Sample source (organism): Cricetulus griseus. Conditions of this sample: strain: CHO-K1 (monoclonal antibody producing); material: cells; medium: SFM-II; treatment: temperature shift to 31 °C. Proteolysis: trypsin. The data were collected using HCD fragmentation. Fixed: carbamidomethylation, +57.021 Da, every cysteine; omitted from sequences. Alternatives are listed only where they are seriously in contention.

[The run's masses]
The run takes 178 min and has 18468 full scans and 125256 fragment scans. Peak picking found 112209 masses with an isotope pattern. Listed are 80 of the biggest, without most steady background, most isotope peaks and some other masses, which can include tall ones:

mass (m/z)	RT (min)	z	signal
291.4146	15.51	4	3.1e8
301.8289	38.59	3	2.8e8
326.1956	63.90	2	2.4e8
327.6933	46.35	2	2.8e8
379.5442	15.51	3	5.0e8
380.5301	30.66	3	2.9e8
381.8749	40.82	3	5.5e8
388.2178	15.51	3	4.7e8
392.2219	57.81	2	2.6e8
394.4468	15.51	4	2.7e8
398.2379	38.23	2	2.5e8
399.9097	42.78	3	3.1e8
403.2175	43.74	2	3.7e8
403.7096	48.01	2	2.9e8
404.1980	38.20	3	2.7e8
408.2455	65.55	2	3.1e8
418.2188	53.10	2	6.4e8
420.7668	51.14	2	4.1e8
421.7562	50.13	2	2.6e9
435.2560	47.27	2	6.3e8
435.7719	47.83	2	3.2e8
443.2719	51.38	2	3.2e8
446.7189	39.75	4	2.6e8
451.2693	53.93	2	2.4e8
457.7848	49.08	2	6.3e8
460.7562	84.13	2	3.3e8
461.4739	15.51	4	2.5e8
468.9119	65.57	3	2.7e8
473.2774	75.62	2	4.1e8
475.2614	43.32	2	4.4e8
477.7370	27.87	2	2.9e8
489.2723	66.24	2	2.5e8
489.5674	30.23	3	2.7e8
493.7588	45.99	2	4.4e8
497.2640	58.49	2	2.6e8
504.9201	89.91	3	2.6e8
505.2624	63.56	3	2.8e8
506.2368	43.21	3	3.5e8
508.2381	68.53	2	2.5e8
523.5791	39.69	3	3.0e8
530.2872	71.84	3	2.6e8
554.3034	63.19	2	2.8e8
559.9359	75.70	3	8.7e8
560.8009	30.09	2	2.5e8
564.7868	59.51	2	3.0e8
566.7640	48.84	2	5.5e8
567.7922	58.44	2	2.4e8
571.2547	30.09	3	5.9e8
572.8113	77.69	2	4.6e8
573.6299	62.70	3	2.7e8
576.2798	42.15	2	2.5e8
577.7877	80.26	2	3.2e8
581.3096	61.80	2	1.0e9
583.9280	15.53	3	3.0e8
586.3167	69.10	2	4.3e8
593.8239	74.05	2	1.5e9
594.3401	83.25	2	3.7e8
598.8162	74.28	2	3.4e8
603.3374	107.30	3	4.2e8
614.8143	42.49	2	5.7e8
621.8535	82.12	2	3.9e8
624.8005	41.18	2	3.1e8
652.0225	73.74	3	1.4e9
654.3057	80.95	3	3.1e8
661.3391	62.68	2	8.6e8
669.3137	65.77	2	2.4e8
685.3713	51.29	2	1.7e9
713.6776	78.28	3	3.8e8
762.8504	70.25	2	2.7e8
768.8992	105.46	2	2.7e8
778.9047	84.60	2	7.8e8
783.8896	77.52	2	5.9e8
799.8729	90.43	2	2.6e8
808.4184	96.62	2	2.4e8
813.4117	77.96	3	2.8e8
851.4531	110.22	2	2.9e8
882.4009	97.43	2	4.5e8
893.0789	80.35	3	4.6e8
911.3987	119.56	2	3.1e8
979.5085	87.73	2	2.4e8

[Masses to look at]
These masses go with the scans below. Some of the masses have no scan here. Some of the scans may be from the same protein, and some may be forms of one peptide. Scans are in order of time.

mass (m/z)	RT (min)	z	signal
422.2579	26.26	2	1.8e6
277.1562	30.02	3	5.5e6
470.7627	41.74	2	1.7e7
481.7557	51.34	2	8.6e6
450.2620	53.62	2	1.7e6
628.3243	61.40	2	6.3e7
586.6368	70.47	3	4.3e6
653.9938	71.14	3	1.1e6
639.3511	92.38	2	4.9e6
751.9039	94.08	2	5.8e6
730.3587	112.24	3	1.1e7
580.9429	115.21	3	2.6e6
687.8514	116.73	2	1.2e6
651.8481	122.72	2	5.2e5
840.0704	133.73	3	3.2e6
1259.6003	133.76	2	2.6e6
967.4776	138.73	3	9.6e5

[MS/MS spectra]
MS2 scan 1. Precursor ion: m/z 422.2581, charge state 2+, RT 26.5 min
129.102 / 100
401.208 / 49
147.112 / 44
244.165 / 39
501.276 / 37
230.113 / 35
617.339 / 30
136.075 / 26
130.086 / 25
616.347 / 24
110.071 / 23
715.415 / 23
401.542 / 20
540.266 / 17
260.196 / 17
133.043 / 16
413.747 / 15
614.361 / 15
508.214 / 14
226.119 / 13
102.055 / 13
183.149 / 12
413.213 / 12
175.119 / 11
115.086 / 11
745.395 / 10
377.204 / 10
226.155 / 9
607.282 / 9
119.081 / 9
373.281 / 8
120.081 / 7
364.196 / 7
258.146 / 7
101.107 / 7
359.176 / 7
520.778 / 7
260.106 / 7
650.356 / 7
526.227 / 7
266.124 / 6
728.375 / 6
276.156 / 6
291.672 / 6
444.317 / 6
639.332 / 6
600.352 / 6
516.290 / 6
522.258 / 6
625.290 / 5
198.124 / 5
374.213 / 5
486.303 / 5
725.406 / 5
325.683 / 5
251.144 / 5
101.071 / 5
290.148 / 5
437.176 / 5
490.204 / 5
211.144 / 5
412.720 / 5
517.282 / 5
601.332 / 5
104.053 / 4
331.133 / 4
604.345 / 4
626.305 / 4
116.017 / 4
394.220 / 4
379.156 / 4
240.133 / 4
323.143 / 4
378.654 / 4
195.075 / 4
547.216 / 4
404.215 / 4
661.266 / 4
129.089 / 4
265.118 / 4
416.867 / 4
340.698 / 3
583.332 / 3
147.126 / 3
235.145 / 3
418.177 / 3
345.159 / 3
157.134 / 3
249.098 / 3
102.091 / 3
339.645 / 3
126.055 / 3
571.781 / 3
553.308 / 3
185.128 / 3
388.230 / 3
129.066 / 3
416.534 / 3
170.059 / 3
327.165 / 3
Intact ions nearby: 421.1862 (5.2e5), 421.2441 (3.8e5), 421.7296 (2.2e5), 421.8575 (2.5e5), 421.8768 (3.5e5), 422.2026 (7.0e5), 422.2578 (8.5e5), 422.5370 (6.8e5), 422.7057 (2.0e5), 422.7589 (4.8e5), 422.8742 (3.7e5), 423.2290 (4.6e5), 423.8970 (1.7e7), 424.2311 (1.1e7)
Peak labels: {"101.107": "a1", "129.102": "y1-H2O", "130.086": "y1-NH3", "133.043": "Imm-C(cam)", "147.112": "y1", "211.144": "b2-NH3", "226.155": "y2-H2O", "244.165": "y2", "291.672": "b5-H2O++", "359.176": "internal VVC", "413.747": "parent-NH3++", "517.282": "y4", "600.352": "b5", "616.347": "y5", "715.415": "y6"}
Match: KVVCIPK
Reliability: 0.99
Other contenders: none
Probable second peptide in the scan: ESHTAVVYTEK, charge 3, m/z 421.88; its peaks: y2 276.156, y3 377.204, b5 526.227, y4 540.266, b6 625.290, y5 639.332

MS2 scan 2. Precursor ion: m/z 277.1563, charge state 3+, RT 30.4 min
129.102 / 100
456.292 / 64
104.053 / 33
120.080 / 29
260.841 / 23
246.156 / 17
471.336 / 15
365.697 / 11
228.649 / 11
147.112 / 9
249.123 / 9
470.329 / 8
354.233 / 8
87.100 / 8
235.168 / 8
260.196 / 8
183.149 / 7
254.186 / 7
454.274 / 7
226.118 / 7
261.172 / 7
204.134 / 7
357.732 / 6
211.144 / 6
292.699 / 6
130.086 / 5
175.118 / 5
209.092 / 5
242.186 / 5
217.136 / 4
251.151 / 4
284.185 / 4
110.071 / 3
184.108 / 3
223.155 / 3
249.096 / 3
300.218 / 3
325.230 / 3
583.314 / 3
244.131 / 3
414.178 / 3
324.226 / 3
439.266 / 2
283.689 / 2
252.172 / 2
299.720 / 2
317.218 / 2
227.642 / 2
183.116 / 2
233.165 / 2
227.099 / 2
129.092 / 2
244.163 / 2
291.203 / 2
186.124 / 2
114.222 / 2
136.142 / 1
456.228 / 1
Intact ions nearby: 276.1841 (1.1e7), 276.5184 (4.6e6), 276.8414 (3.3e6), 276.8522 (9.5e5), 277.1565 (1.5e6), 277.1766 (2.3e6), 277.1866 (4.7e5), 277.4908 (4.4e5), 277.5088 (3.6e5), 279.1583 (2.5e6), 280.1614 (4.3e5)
Peak labels: {"110.071": "Imm-H", "120.080": "Imm-F", "129.102": "y1-H2O", "130.086": "y1-NH3", "147.112": "y1", "186.124": "y2-H2O", "204.134": "y2", "227.642": "y4++", "317.218": "y3", "365.697": "y6++", "454.274": "y4", "583.314": "y5"}
Match: VFEHIGK
Reliability: 0.99
Other contenders: none

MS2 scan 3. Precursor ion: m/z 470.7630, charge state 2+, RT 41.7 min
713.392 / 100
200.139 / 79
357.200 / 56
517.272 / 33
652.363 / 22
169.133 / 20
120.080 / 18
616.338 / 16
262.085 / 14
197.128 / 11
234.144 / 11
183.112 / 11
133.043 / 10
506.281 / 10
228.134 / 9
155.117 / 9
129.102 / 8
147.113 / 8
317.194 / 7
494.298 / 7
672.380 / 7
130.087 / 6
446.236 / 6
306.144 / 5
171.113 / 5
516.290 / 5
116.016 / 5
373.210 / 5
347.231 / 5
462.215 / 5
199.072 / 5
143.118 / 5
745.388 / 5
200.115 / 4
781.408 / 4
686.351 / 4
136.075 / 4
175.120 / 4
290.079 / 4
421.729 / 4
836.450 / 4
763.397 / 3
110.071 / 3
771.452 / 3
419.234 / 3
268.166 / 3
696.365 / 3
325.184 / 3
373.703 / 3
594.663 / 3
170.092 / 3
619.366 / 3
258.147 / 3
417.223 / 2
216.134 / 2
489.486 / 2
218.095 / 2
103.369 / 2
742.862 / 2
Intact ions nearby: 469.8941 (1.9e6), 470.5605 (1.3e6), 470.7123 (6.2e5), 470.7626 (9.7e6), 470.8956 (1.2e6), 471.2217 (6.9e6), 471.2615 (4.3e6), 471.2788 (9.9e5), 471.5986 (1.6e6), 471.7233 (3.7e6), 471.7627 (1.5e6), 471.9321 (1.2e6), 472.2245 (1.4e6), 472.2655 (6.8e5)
Peak labels: {"143.118": "internal VA-CO", "169.133": "internal PV-CO", "171.113": "internal VA", "175.120": "y1", "197.128": "internal PV", "200.139": "a2", "228.134": "b2", "268.166": "internal PVA", "317.194": "y3", "325.184": "b3", "357.200": "y7++", "446.236": "y4", "517.272": "y5", "616.338": "y6", "696.365": "y7-NH3", "713.392": "y7"}
Match: NLPVAEAAR
Reliability: 0.99
Other contenders: none

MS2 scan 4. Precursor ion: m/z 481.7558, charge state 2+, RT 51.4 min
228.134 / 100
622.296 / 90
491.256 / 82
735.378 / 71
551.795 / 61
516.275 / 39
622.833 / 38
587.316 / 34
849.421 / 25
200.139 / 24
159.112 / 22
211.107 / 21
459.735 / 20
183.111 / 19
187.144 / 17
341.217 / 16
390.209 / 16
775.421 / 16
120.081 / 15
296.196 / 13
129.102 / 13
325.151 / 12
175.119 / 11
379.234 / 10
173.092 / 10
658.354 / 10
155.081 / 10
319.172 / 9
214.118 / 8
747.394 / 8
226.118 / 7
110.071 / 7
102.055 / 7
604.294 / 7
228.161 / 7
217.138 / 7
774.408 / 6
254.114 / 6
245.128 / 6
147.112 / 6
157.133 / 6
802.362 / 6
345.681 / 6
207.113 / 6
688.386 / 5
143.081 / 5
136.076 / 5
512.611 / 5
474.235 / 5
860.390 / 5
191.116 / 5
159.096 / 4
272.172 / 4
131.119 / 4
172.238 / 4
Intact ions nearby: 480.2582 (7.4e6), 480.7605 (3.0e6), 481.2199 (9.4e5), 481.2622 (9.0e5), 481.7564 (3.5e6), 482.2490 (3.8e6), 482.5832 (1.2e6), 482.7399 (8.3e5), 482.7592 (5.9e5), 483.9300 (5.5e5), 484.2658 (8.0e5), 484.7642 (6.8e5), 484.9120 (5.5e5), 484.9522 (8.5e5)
Peak labels: {"155.081": "internal TA-H2O", "173.092": "internal TA", "175.119": "y1", "200.139": "a2", "211.107": "b2-NH3", "228.134": "b2", "319.172": "y3", "341.217": "b3", "390.209": "y4", "474.235": "y5-NH3", "491.256": "y5", "622.296": "y6", "735.378": "y7", "849.421": "y8"}
Match: LNIMTAGSR
Reliability: 0.99
Other contenders: none

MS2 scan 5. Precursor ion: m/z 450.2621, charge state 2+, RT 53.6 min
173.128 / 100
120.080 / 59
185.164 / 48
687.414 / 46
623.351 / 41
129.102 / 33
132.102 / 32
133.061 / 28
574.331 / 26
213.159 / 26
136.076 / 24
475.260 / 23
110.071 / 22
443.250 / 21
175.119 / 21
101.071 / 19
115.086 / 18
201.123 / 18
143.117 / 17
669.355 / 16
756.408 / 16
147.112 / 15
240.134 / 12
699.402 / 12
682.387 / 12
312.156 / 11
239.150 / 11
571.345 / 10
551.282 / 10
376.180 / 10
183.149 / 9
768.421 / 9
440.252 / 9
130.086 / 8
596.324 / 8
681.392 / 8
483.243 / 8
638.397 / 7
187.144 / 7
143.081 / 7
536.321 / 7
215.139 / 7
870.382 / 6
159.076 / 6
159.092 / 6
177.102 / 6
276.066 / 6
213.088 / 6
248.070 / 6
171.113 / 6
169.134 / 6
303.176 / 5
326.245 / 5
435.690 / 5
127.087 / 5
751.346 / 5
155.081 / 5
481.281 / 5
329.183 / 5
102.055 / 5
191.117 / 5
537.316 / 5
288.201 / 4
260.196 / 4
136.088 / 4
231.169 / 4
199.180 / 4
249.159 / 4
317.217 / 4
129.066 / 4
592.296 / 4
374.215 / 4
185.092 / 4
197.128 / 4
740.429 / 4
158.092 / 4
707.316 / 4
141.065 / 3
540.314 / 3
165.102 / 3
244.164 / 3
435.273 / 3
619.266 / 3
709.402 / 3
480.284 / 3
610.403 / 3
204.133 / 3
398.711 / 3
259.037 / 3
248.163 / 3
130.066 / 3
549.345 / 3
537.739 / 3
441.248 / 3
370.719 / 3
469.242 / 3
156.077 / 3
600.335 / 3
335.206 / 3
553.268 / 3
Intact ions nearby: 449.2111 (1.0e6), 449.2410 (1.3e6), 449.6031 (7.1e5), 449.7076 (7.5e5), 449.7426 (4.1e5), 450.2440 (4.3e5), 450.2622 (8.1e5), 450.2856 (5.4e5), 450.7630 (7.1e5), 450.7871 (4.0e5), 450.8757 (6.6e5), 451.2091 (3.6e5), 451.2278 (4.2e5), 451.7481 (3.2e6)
Peak labels: {"101.071": "Imm-Q", "132.102": "y1", "173.128": "a2", "201.123": "b2", "213.159": "y2-H2O", "231.169": "y2", "312.156": "b3-NH3", "329.183": "b3", "440.252": "b4-NH3", "443.250": "y4", "469.242": "internal QKPD", "536.321": "b5-H2O", "571.345": "y5", "669.355": "b6", "681.392": "y6-H2O", "699.402": "y6", "740.429": "a7", "768.421": "b7"}
Match: SLQKPDVL
Reliability: 0.95
Other contenders: none

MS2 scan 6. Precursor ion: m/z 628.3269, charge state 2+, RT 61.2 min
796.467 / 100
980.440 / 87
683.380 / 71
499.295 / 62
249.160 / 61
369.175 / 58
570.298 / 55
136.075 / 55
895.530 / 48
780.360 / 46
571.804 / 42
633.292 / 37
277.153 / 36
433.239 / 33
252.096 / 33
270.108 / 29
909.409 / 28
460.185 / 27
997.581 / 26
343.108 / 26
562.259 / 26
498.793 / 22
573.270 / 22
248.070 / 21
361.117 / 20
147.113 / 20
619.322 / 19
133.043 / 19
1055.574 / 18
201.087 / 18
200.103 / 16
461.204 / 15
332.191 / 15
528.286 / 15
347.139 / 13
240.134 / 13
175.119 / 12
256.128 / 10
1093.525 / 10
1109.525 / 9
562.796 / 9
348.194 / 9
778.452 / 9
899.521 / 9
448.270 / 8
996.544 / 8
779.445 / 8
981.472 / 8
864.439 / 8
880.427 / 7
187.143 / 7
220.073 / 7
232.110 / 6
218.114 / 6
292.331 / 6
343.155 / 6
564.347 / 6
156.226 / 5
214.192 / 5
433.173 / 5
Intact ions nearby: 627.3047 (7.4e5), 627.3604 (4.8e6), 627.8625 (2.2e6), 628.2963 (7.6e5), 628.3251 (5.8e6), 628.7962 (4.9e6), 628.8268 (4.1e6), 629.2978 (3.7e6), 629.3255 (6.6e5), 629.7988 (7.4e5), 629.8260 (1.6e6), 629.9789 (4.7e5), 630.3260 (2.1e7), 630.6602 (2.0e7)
Peak labels: {"133.043": "Imm-C(cam)", "147.113": "y1", "201.087": "b2", "220.073": "internal SC-CO", "248.070": "internal SC", "332.191": "y3", "343.108": "b3-H2O", "347.139": "internal SCV", "361.117": "b3", "433.239": "y4", "448.270": "y8++", "460.185": "b4", "528.286": "y9++", "562.796": "y10-H2O++", "570.298": "y5", "571.804": "y10++", "573.270": "b5", "619.322": "parent-H2O++", "683.380": "y6", "778.452": "y7-H2O", "779.445": "y7-NH3", "796.467": "y7", "895.530": "y8", "981.472": "b9", "1055.574": "y9", "1109.525": "b10"}
Match: [Acetyl]-ASCVLLHTGQK
Reliability: 0.99
Other contenders: none
Probable second peptide in the scan: YLAEFATGNDR, charge 2, m/z 628.80; its peaks: y1 175.119, b2 277.153, b3 348.194, y5 562.259, y6 633.292, y7 780.360, y8 909.409, y9 980.440, y10 1093.525

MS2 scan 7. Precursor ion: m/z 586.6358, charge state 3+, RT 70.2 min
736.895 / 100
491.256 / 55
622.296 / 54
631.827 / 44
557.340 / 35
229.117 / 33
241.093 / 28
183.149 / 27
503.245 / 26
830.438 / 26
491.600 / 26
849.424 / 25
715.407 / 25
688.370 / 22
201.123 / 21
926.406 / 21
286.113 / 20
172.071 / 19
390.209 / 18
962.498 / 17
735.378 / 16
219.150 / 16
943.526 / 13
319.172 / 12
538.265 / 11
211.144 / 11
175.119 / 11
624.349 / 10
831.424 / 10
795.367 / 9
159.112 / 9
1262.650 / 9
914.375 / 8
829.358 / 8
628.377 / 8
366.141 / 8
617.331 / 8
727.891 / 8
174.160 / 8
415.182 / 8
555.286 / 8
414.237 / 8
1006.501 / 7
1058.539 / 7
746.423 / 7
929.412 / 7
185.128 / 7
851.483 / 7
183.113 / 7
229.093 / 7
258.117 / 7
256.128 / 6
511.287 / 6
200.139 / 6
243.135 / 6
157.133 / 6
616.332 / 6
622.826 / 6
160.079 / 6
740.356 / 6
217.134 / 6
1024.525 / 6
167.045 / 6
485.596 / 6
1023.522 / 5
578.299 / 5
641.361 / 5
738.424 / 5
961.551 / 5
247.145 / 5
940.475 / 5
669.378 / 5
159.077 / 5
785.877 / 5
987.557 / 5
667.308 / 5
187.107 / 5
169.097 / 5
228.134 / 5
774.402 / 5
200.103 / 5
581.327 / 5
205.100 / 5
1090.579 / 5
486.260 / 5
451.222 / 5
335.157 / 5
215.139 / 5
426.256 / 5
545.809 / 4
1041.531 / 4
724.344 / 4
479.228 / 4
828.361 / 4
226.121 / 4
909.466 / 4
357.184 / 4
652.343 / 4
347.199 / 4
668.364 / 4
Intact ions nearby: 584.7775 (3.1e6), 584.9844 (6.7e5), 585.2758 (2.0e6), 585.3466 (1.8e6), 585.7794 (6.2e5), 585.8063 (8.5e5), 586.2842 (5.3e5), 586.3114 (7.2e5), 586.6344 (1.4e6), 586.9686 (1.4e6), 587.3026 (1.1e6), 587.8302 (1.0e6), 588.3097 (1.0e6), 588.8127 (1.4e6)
Against scan 4, the neutral mass is about 795.39 Da heavier. The peaks in common include scan 4's y1, y3, y4, y5, y6, y7 and y8. Moved by the same mass: that scan's b2 to 1023.522 (b11 here).
Peak labels: {"172.071": "b3", "175.119": "y1", "183.149": "internal PI-CO", "200.139": "internal LN-CO", "211.144": "internal PI", "228.134": "internal LN", "229.093": "internal GGN", "258.117": "a4", "286.113": "b4", "319.172": "y3", "366.141": "b5-NH3", "390.209": "y4", "479.228": "b6-NH3", "491.256": "y5", "511.287": "internal PIGDK", "545.809": "y10++", "622.296": "y6", "622.826": "y12-H2O++", "631.827": "y12++", "688.370": "y13++", "727.891": "y14-H2O++", "735.378": "y7", "736.895": "y14++", "740.356": "b16-NH3++", "849.424": "y8", "909.466": "b10", "962.498": "y9", "1006.501": "b11-NH3", "1023.522": "b11", "1024.525": "b11 iso1", "1262.650": "y12"}
Match: GGGNPIGDKLNIMTAGSR
Reliability: 0.99
Other contenders: none

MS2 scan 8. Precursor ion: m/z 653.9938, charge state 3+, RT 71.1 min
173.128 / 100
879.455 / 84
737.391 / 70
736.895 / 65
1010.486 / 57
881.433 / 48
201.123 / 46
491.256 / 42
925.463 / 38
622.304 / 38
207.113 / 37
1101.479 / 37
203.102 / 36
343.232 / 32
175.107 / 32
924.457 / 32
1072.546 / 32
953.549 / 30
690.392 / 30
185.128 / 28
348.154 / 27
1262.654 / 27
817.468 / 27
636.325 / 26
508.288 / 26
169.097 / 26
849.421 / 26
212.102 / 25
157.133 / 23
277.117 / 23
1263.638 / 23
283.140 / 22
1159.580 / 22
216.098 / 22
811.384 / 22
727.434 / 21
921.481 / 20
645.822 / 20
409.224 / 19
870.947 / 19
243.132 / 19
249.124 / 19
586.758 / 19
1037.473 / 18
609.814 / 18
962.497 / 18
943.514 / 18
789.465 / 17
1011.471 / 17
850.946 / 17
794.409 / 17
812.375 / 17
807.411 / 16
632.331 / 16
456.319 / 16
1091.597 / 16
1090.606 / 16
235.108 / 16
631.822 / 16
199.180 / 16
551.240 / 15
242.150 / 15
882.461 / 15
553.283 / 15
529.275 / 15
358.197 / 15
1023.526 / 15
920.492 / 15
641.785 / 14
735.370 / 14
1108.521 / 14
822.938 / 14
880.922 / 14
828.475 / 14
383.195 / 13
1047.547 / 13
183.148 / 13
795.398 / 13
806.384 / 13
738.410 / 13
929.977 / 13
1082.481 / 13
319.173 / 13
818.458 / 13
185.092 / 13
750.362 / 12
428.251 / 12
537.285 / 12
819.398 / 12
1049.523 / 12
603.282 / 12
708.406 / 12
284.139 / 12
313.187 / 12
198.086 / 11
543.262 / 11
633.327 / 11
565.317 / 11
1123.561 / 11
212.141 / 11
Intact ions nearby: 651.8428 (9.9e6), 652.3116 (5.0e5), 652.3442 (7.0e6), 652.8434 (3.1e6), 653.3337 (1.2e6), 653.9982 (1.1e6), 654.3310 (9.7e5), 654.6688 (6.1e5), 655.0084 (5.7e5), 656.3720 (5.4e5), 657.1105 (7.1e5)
Compared with scan 7, this peptide measures about 202.07 Da heavier. The peaks in common include scan 7's y5, y6, y7, y8, y9, y12, y12++ and y14++.
Peak labels: {"175.107": "a2", "185.092": "b2-H2O", "198.086": "internal TGG-H2O", "203.102": "b2", "216.098": "internal TGG", "319.173": "y3", "383.195": "internal PIGD", "491.256": "y5", "537.285": "y10-NH3++", "622.304": "y6", "631.822": "y12++", "735.370": "y7", "736.895": "y14++", "737.391": "y14++ iso1", "849.421": "y8", "850.946": "y17++", "870.947": "y18-NH3++", "879.455": "y18++", "929.977": "y19++", "962.497": "y9", "1090.606": "y10", "1262.654": "y12"}
Match: TTGGGNPIGDKLNIMTAGSR
Reliability: 0.90
Other contenders: none

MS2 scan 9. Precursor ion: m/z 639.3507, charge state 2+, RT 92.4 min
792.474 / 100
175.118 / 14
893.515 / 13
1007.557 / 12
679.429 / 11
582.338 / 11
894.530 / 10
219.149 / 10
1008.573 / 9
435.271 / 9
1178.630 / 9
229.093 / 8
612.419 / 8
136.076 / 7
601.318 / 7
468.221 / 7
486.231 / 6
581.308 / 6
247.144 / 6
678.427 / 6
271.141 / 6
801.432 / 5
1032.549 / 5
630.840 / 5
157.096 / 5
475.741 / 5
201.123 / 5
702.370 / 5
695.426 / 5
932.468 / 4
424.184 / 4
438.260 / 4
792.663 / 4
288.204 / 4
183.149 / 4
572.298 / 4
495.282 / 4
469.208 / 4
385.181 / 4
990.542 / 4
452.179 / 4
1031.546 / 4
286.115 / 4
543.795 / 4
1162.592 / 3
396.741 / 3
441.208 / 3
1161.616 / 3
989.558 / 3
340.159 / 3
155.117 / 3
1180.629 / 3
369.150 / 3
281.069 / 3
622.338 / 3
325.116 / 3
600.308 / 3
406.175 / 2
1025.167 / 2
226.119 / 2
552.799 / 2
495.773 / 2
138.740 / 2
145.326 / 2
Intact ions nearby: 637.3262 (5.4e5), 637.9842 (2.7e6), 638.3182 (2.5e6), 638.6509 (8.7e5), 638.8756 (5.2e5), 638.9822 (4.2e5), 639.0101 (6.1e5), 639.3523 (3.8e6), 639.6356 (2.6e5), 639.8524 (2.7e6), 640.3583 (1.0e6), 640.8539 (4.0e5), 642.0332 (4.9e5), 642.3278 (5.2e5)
Peak labels: {"157.096": "b2", "175.118": "y1", "229.093": "internal NN", "271.141": "b3", "286.115": "internal GNN", "288.204": "y2", "385.181": "b4", "396.741": "y6++", "435.271": "y3", "438.260": "y7-H2O++", "468.221": "b5-H2O", "469.208": "b5-NH3", "486.231": "b5", "495.282": "y8-H2O++", "495.773": "y8-NH3++", "552.799": "y9-NH3++", "581.308": "y10-NH3++", "582.338": "y4", "630.840": "parent-NH3++", "695.426": "y5", "792.474": "y6", "893.515": "y7", "989.558": "y8-H2O", "990.542": "y8-NH3", "1007.557": "y8", "1178.630": "y10"}
Match: VGNNTPIFFIR
Reliability: 0.99
Other contenders: none

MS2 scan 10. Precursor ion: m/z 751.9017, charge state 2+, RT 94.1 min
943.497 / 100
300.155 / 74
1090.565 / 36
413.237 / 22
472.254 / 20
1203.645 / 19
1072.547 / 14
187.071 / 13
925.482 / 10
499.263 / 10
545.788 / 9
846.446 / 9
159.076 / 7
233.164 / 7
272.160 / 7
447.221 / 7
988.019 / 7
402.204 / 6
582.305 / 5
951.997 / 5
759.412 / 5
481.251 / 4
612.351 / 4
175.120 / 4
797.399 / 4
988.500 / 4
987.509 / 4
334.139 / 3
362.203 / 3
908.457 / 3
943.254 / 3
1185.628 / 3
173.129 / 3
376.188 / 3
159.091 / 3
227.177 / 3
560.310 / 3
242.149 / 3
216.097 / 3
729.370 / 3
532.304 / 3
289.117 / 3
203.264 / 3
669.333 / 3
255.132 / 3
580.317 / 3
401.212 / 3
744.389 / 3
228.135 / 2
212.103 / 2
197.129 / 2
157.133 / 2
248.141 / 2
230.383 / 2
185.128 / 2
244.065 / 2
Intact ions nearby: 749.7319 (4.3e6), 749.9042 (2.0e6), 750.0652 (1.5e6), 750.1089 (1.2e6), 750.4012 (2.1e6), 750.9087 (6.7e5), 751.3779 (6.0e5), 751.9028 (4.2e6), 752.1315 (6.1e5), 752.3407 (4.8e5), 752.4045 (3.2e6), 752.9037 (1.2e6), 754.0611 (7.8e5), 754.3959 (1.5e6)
Peak labels: {"157.133": "internal AL-CO", "159.076": "a2", "185.128": "internal AL", "187.071": "b2", "216.097": "internal SQ", "227.177": "internal LL", "272.160": "a3", "300.155": "b3", "362.203": "y3", "413.237": "b4", "472.254": "y8++", "481.251": "y4-H2O", "499.263": "y4", "545.788": "y9++", "560.310": "b5", "582.305": "internal PSFIH", "612.351": "y5", "669.333": "internal PSFIHS", "744.389": "b7", "759.412": "y6", "846.446": "y7", "925.482": "y8-H2O", "943.497": "y8", "1072.547": "y9-H2O", "1090.565": "y9", "1185.628": "y10-H2O", "1203.645": "y10"}
Match: DALLFPSFIHSQK
Reliability: 0.50
Other contenders: DAILFPSFIHSQK, probability 0.50
These differ only by I and L, which have the same mass.

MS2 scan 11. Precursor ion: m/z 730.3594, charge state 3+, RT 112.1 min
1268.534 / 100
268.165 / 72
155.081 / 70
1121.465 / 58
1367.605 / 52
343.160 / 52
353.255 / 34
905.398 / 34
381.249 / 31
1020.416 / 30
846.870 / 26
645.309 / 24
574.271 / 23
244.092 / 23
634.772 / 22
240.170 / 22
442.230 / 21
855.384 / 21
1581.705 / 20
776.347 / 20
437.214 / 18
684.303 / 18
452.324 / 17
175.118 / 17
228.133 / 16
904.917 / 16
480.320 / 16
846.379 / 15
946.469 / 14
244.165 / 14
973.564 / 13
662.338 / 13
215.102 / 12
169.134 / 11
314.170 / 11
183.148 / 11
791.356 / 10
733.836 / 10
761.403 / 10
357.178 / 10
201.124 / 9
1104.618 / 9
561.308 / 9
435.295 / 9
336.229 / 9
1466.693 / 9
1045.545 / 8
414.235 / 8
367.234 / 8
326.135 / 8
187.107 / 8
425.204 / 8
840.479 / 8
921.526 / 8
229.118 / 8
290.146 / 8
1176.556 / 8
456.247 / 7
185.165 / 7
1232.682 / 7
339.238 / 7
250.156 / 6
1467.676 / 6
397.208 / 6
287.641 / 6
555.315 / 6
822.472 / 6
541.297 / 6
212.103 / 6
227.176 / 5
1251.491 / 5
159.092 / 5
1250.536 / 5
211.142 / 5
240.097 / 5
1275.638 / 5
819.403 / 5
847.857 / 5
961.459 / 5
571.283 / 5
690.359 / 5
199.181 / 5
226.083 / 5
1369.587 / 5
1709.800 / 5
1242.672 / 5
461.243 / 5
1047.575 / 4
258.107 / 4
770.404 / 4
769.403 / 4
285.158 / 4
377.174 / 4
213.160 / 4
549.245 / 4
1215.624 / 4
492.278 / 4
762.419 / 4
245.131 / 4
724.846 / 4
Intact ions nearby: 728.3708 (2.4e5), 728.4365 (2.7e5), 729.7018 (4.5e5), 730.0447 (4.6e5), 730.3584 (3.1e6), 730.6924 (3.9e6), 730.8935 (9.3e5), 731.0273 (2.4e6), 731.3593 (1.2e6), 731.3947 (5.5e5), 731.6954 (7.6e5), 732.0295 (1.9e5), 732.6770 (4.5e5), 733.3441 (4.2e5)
Peak labels: {"155.081": "b2", "175.118": "y1", "183.148": "internal PL-CO", "185.165": "internal LV-CO", "187.107": "internal DV-CO", "199.181": "internal LL-CO", "211.142": "internal PL", "213.160": "internal LV", "215.102": "internal DV", "227.176": "internal LL", "228.133": "internal VQ", "240.170": "a3", "244.092": "internal QD", "250.156": "b3-H2O", "268.165": "b3", "287.641": "y4++", "290.146": "y2", "314.170": "internal DVV", "343.160": "internal VQD", "353.255": "a4", "381.249": "b4", "437.214": "y3", "442.230": "internal VQDV", "452.324": "a5", "456.247": "internal LVQD", "480.320": "b5", "574.271": "y4", "634.772": "y10++", "645.309": "y5", "684.303": "y11++", "733.836": "y12++", "776.347": "y6", "791.356": "y13++", "822.472": "b8", "846.379": "y14-H2O++", "846.870": "y14-NH3++", "855.384": "y14++", "904.917": "y15++", "905.398": "y7", "921.526": "b9", "961.459": "y16++", "1020.416": "y8", "1121.465": "y9", "1250.536": "y10-H2O", "1251.491": "y10-NH3", "1268.534": "y10", "1367.605": "y11", "1466.693": "y12", "1581.705": "y13"}
Match: GPLLVQDVVFTDEMAHFDR
Reliability: 0.99
Other contenders: none

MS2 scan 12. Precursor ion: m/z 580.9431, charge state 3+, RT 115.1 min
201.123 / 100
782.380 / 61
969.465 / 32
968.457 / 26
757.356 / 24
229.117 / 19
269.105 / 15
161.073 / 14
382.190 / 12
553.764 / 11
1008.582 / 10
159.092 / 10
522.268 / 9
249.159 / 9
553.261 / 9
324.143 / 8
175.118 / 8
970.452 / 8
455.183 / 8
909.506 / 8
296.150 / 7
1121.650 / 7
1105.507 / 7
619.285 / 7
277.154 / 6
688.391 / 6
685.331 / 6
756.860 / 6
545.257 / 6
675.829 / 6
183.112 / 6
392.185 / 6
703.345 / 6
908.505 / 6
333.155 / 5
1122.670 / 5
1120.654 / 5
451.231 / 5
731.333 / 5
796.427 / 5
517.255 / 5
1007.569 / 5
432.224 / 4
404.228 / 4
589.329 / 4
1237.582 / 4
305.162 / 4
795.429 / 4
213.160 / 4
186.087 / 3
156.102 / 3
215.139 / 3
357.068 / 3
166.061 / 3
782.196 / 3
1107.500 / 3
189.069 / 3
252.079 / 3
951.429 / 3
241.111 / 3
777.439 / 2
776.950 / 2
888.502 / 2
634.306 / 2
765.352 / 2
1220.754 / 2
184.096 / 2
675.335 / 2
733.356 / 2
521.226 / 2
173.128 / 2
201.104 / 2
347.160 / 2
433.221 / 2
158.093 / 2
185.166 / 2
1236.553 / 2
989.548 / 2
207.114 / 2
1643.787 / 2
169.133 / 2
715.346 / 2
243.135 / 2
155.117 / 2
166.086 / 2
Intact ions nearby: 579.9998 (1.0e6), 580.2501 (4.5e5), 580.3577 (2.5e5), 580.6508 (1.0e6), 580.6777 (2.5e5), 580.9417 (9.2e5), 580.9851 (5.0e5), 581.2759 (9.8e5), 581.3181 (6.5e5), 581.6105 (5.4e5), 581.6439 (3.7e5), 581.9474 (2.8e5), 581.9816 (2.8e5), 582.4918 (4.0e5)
Peak labels: {"158.093": "y1-NH3", "159.092": "Imm-W", "175.118": "y1", "201.123": "a2", "229.117": "b2", "241.111": "internal MH-CO", "249.159": "internal LY-CO", "269.105": "internal MH", "277.154": "internal LY", "296.150": "internal HW-CO", "324.143": "internal HW", "382.190": "internal LMH", "392.185": "b3", "433.221": "y3-H2O", "451.231": "y3", "455.183": "internal MHW", "522.268": "y4", "553.261": "y8++", "553.764": "y8++ iso1", "675.335": "y10++", "685.331": "y5", "756.860": "y11++", "765.352": "y6-NH3", "782.380": "y6", "951.429": "y7-NH3", "968.457": "y7", "1105.507": "y8", "1236.553": "y9"}
Match: DLYLMHWPYAFER
Reliability: 0.99
Other contenders: none

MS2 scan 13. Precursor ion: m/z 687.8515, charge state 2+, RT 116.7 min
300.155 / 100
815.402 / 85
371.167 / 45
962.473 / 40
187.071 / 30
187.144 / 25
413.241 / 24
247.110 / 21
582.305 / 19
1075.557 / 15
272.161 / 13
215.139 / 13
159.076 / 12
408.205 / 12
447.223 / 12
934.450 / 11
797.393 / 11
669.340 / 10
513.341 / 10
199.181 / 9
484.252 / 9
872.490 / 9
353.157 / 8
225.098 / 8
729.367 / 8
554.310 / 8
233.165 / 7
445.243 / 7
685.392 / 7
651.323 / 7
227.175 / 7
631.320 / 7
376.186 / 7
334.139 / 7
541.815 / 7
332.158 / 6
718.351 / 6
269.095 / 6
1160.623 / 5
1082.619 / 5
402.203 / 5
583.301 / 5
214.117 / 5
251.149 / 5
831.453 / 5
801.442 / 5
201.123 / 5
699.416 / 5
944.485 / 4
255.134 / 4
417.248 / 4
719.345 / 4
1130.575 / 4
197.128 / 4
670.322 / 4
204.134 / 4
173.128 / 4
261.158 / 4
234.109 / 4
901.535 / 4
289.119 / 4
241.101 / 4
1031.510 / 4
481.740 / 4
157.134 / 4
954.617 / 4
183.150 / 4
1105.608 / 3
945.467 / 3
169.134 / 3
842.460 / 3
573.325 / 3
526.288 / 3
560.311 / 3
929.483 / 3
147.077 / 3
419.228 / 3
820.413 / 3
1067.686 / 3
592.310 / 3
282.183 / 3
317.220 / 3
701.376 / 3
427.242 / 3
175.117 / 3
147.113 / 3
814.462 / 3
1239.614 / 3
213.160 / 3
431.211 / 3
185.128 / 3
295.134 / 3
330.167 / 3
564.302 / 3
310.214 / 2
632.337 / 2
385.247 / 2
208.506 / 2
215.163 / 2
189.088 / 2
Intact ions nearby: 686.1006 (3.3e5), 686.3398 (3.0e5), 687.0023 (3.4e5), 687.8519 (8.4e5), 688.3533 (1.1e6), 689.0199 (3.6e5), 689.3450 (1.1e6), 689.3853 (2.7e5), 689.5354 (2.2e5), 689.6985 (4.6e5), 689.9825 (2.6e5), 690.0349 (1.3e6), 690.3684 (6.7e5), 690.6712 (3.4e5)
Peak labels: {"147.077": "y1", "157.134": "internal AL-CO", "159.076": "a2", "185.128": "internal AL", "187.071": "b2", "199.181": "internal LL-CO", "225.098": "internal HS", "227.175": "internal LL", "233.165": "internal LF-CO", "234.109": "y2", "251.149": "internal IH", "261.158": "internal LF", "272.161": "a3", "300.155": "b3", "332.158": "internal FPS", "353.157": "y3-H2O", "371.167": "y3", "385.247": "a4", "408.205": "y7++", "413.241": "b4", "445.243": "internal LFPS", "481.740": "y8++", "484.252": "y4", "560.311": "b5", "582.305": "internal PSFIH", "631.320": "y5", "669.340": "internal PSFIHS", "718.351": "y6", "797.393": "y7-H2O", "815.402": "y7", "962.473": "y8", "1075.557": "y9"}
Match: DALLFPSFIHSQ
Reliability: 0.50
Other contenders: DAILFPSFIHSQ, probability 0.50
These differ only by I and L, which have the same mass.

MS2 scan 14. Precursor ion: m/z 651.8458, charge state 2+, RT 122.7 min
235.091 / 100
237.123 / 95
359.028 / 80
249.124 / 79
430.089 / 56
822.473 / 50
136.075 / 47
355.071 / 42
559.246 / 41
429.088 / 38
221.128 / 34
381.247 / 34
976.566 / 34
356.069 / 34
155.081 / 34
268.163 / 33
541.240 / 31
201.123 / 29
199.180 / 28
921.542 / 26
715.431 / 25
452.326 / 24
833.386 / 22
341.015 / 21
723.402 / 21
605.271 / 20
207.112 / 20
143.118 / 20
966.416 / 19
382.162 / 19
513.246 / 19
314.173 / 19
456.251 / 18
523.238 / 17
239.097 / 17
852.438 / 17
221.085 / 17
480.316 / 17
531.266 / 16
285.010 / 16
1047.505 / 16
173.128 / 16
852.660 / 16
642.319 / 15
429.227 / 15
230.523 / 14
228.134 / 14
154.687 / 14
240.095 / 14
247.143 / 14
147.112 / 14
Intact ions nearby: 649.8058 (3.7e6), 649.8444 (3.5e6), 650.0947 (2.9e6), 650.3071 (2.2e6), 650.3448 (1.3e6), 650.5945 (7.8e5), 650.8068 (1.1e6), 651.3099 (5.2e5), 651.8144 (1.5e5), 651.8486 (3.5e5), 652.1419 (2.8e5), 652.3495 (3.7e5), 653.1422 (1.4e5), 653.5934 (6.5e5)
Compared with scan 11, this peptide measures about 886.38 Da lighter. Recurring here: scan 11's b2, b3, b4, b5, b8 and b9. Moved by the same mass: that scan's y9 to 235.091 (y2 here), y10 to 382.162 (y3 here).
Peak labels: {"155.081": "b2", "235.091": "y2", "268.163": "b3", "314.173": "internal DVV", "381.247": "b4", "382.162": "y3", "480.316": "b5", "723.402": "b7", "822.473": "b8", "921.542": "b9"}
Match: GPLLVQDVVFTD
Reliability: 0.99
Other contenders: none

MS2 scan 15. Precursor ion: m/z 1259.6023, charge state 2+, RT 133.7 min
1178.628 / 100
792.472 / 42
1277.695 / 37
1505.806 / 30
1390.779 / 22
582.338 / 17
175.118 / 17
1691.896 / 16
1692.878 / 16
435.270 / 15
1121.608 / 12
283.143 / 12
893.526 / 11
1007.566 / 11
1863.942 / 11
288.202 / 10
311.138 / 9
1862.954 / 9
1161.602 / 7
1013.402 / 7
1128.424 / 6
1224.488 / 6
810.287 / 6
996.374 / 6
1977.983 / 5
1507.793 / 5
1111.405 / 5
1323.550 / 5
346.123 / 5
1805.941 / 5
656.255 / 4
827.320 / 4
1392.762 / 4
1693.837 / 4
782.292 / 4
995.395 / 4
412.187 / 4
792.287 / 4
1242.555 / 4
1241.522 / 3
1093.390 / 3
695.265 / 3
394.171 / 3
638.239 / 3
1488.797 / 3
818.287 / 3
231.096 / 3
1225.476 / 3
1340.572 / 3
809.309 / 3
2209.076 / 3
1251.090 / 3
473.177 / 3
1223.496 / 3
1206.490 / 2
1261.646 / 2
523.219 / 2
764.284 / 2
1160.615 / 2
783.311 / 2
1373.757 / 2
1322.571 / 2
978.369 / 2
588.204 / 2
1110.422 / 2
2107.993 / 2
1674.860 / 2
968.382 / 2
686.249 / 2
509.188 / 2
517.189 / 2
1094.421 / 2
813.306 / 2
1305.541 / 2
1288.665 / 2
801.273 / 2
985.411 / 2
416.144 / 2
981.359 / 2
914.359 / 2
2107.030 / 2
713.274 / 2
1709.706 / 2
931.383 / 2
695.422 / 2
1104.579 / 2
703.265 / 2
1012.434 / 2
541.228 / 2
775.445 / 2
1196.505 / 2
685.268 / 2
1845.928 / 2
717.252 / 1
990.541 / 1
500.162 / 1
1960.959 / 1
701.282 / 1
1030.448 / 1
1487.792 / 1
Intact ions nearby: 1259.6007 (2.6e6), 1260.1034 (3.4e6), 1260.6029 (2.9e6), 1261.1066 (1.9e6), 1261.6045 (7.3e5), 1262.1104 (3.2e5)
Compared with scan 9, this peptide measures about 1240.50 Da heavier. The peaks in common include that scan's y2, y3, y4, y5, y6, y7, y8 and y10.
Peak labels: {"175.118": "y1", "231.096": "internal TE", "283.143": "a2", "288.202": "y2", "311.138": "b2", "346.123": "internal TED", "394.171": "b3-H2O", "412.187": "b3", "435.270": "y3", "473.177": "internal DGNW", "509.188": "internal YTED", "523.219": "b4-H2O", "541.228": "b4", "582.338": "y4", "638.239": "b5-H2O", "656.255": "b5", "695.265": "b6-H2O", "695.422": "y5", "713.274": "b6", "775.445": "y6-NH3", "792.472": "y6", "809.309": "b7-H2O", "810.287": "b7-NH3", "827.320": "b7", "893.526": "y7", "990.541": "y8-NH3", "995.395": "b8-H2O", "996.374": "b8-NH3", "1007.566": "y8", "1013.402": "b8", "1104.579": "y9-NH3", "1110.422": "b9-H2O", "1111.405": "b9-NH3", "1121.608": "y9", "1128.424": "b9", "1160.615": "y10-H2O", "1161.602": "y10-NH3", "1178.628": "y10", "1223.496": "b10-H2O", "1224.488": "b10-NH3", "1251.090": "parent-NH3++", "1277.695": "y11", "1322.571": "b11-H2O", "1323.550": "b11-NH3", "1340.572": "b11", "1373.757": "y12-NH3", "1390.779": "y12", "1487.792": "y13-H2O", "1505.806": "y13", "1674.860": "y14-NH3", "1691.896": "y14", "1709.706": "b15-NH3", "1805.941": "y15", "1845.928": "y16-NH3", "1862.954": "y16", "1863.942": "y16 iso1", "1960.959": "y17-NH3", "1977.983": "y17", "2107.030": "y18"}
Match: FYTEDGNWDLVGNNTPIFFIR
Reliability: 0.99
Other contenders: none

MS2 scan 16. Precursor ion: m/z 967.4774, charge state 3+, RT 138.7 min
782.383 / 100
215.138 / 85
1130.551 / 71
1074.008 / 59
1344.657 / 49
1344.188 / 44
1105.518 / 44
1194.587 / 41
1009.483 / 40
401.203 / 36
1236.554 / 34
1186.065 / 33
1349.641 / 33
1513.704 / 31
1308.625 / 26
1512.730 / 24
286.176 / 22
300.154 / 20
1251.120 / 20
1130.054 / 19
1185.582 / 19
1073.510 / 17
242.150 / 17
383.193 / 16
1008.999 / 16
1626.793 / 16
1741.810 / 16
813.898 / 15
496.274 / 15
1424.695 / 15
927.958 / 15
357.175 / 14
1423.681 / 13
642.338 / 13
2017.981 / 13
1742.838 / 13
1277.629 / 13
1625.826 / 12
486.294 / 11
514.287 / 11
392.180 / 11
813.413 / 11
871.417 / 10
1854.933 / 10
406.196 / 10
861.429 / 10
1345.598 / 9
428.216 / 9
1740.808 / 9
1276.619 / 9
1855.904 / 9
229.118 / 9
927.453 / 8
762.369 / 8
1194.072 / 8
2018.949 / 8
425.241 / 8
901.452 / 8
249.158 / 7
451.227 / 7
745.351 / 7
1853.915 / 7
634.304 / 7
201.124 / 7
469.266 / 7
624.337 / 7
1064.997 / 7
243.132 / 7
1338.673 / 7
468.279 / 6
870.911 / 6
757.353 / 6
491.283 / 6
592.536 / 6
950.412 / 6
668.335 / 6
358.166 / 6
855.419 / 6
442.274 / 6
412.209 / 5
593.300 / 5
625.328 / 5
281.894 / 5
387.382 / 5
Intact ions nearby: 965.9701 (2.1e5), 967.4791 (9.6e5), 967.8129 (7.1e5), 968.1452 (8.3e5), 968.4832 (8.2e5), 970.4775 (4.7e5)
Relative to scan 12, the neutral mass is about 1159.60 Da heavier. Shared peaks include that scan's y3, y6, y8 and y9.
Peak labels: {"201.124": "internal DL-CO", "215.138": "b2", "229.118": "internal DL", "242.150": "internal LQ", "243.132": "internal LE", "286.176": "b3", "300.154": "internal LAD", "357.175": "internal DLQ", "383.193": "b4-H2O", "392.180": "internal YLD", "401.203": "b4", "406.196": "internal LEY", "428.216": "internal ADLQ", "451.227": "y3", "486.294": "a5", "496.274": "b5-H2O", "514.287": "b5", "624.337": "b6-H2O", "625.328": "b6-NH3", "642.338": "b6", "782.383": "y6", "813.413": "y12++", "870.911": "y13++", "871.417": "y13++ iso1", "927.453": "y14++", "927.958": "y14++ iso1", "1008.999": "y15++", "1064.997": "y16-NH3++", "1073.510": "y16++", "1105.518": "y8", "1130.054": "y17++", "1185.582": "y18-NH3++", "1194.072": "y18++", "1236.554": "y9", "1349.641": "y10", "1512.730": "y11", "1740.808": "y13", "1741.810": "y13 iso1", "1853.915": "y14", "1854.933": "y14 iso1"}
Match: TLADLQLEYLDLYLMHWPYAFER
Reliability: 0.99
Other contenders: none

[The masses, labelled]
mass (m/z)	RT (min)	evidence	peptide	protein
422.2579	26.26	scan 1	KVVCIPK	AKR1A1
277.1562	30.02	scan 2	VFEHIGK	Cat
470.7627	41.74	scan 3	NLPVAEAAR	Cat
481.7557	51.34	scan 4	LNIMTAGSR	Cat
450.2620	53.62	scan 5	SLQKPDVL	Cat
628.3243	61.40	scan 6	[Acetyl]-ASCVLLHTGQK	AKR1A1
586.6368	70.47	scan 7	GGGNPIGDKLNIMTAGSR	Cat
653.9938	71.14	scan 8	TTGGGNPIGDKLNIMTAGSR	Cat
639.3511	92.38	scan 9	VGNNTPIFFIR	Cat
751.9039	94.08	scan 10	DALLFPSFIHSQK (I or L uncertain)	Cat
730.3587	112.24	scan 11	GPLLVQDVVFTDEMAHFDR	Cat
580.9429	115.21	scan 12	DLYLMHWPYAFER	AKR1A1
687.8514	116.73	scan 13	DALLFPSFIHSQ (I or L uncertain)	Cat
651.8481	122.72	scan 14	GPLLVQDVVFTD	Cat
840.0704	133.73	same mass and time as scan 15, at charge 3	FYTEDGNWDLVGNNTPIFFIR	Cat
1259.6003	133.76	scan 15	FYTEDGNWDLVGNNTPIFFIR	Cat
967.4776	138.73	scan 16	TLADLQLEYLDLYLMHWPYAFER	AKR1A1

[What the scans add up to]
- Scans 1, 6, 12 and 16: 4 peptides of Aldo-keto reductase family 1 member A1 (AKR1A1, O70473). These scans cover residues 2-12, 97-119 and 256-262 of its 324 residues.
- Scans 2, 3, 4, 5, 7, 8, 9, 10, 11, 13, 14 and 15: 12 peptides of Catalase (Cat, G3GYY6). These scans cover residues 48-94, 127-133, 164-197 and 272-280 of its 555 residues.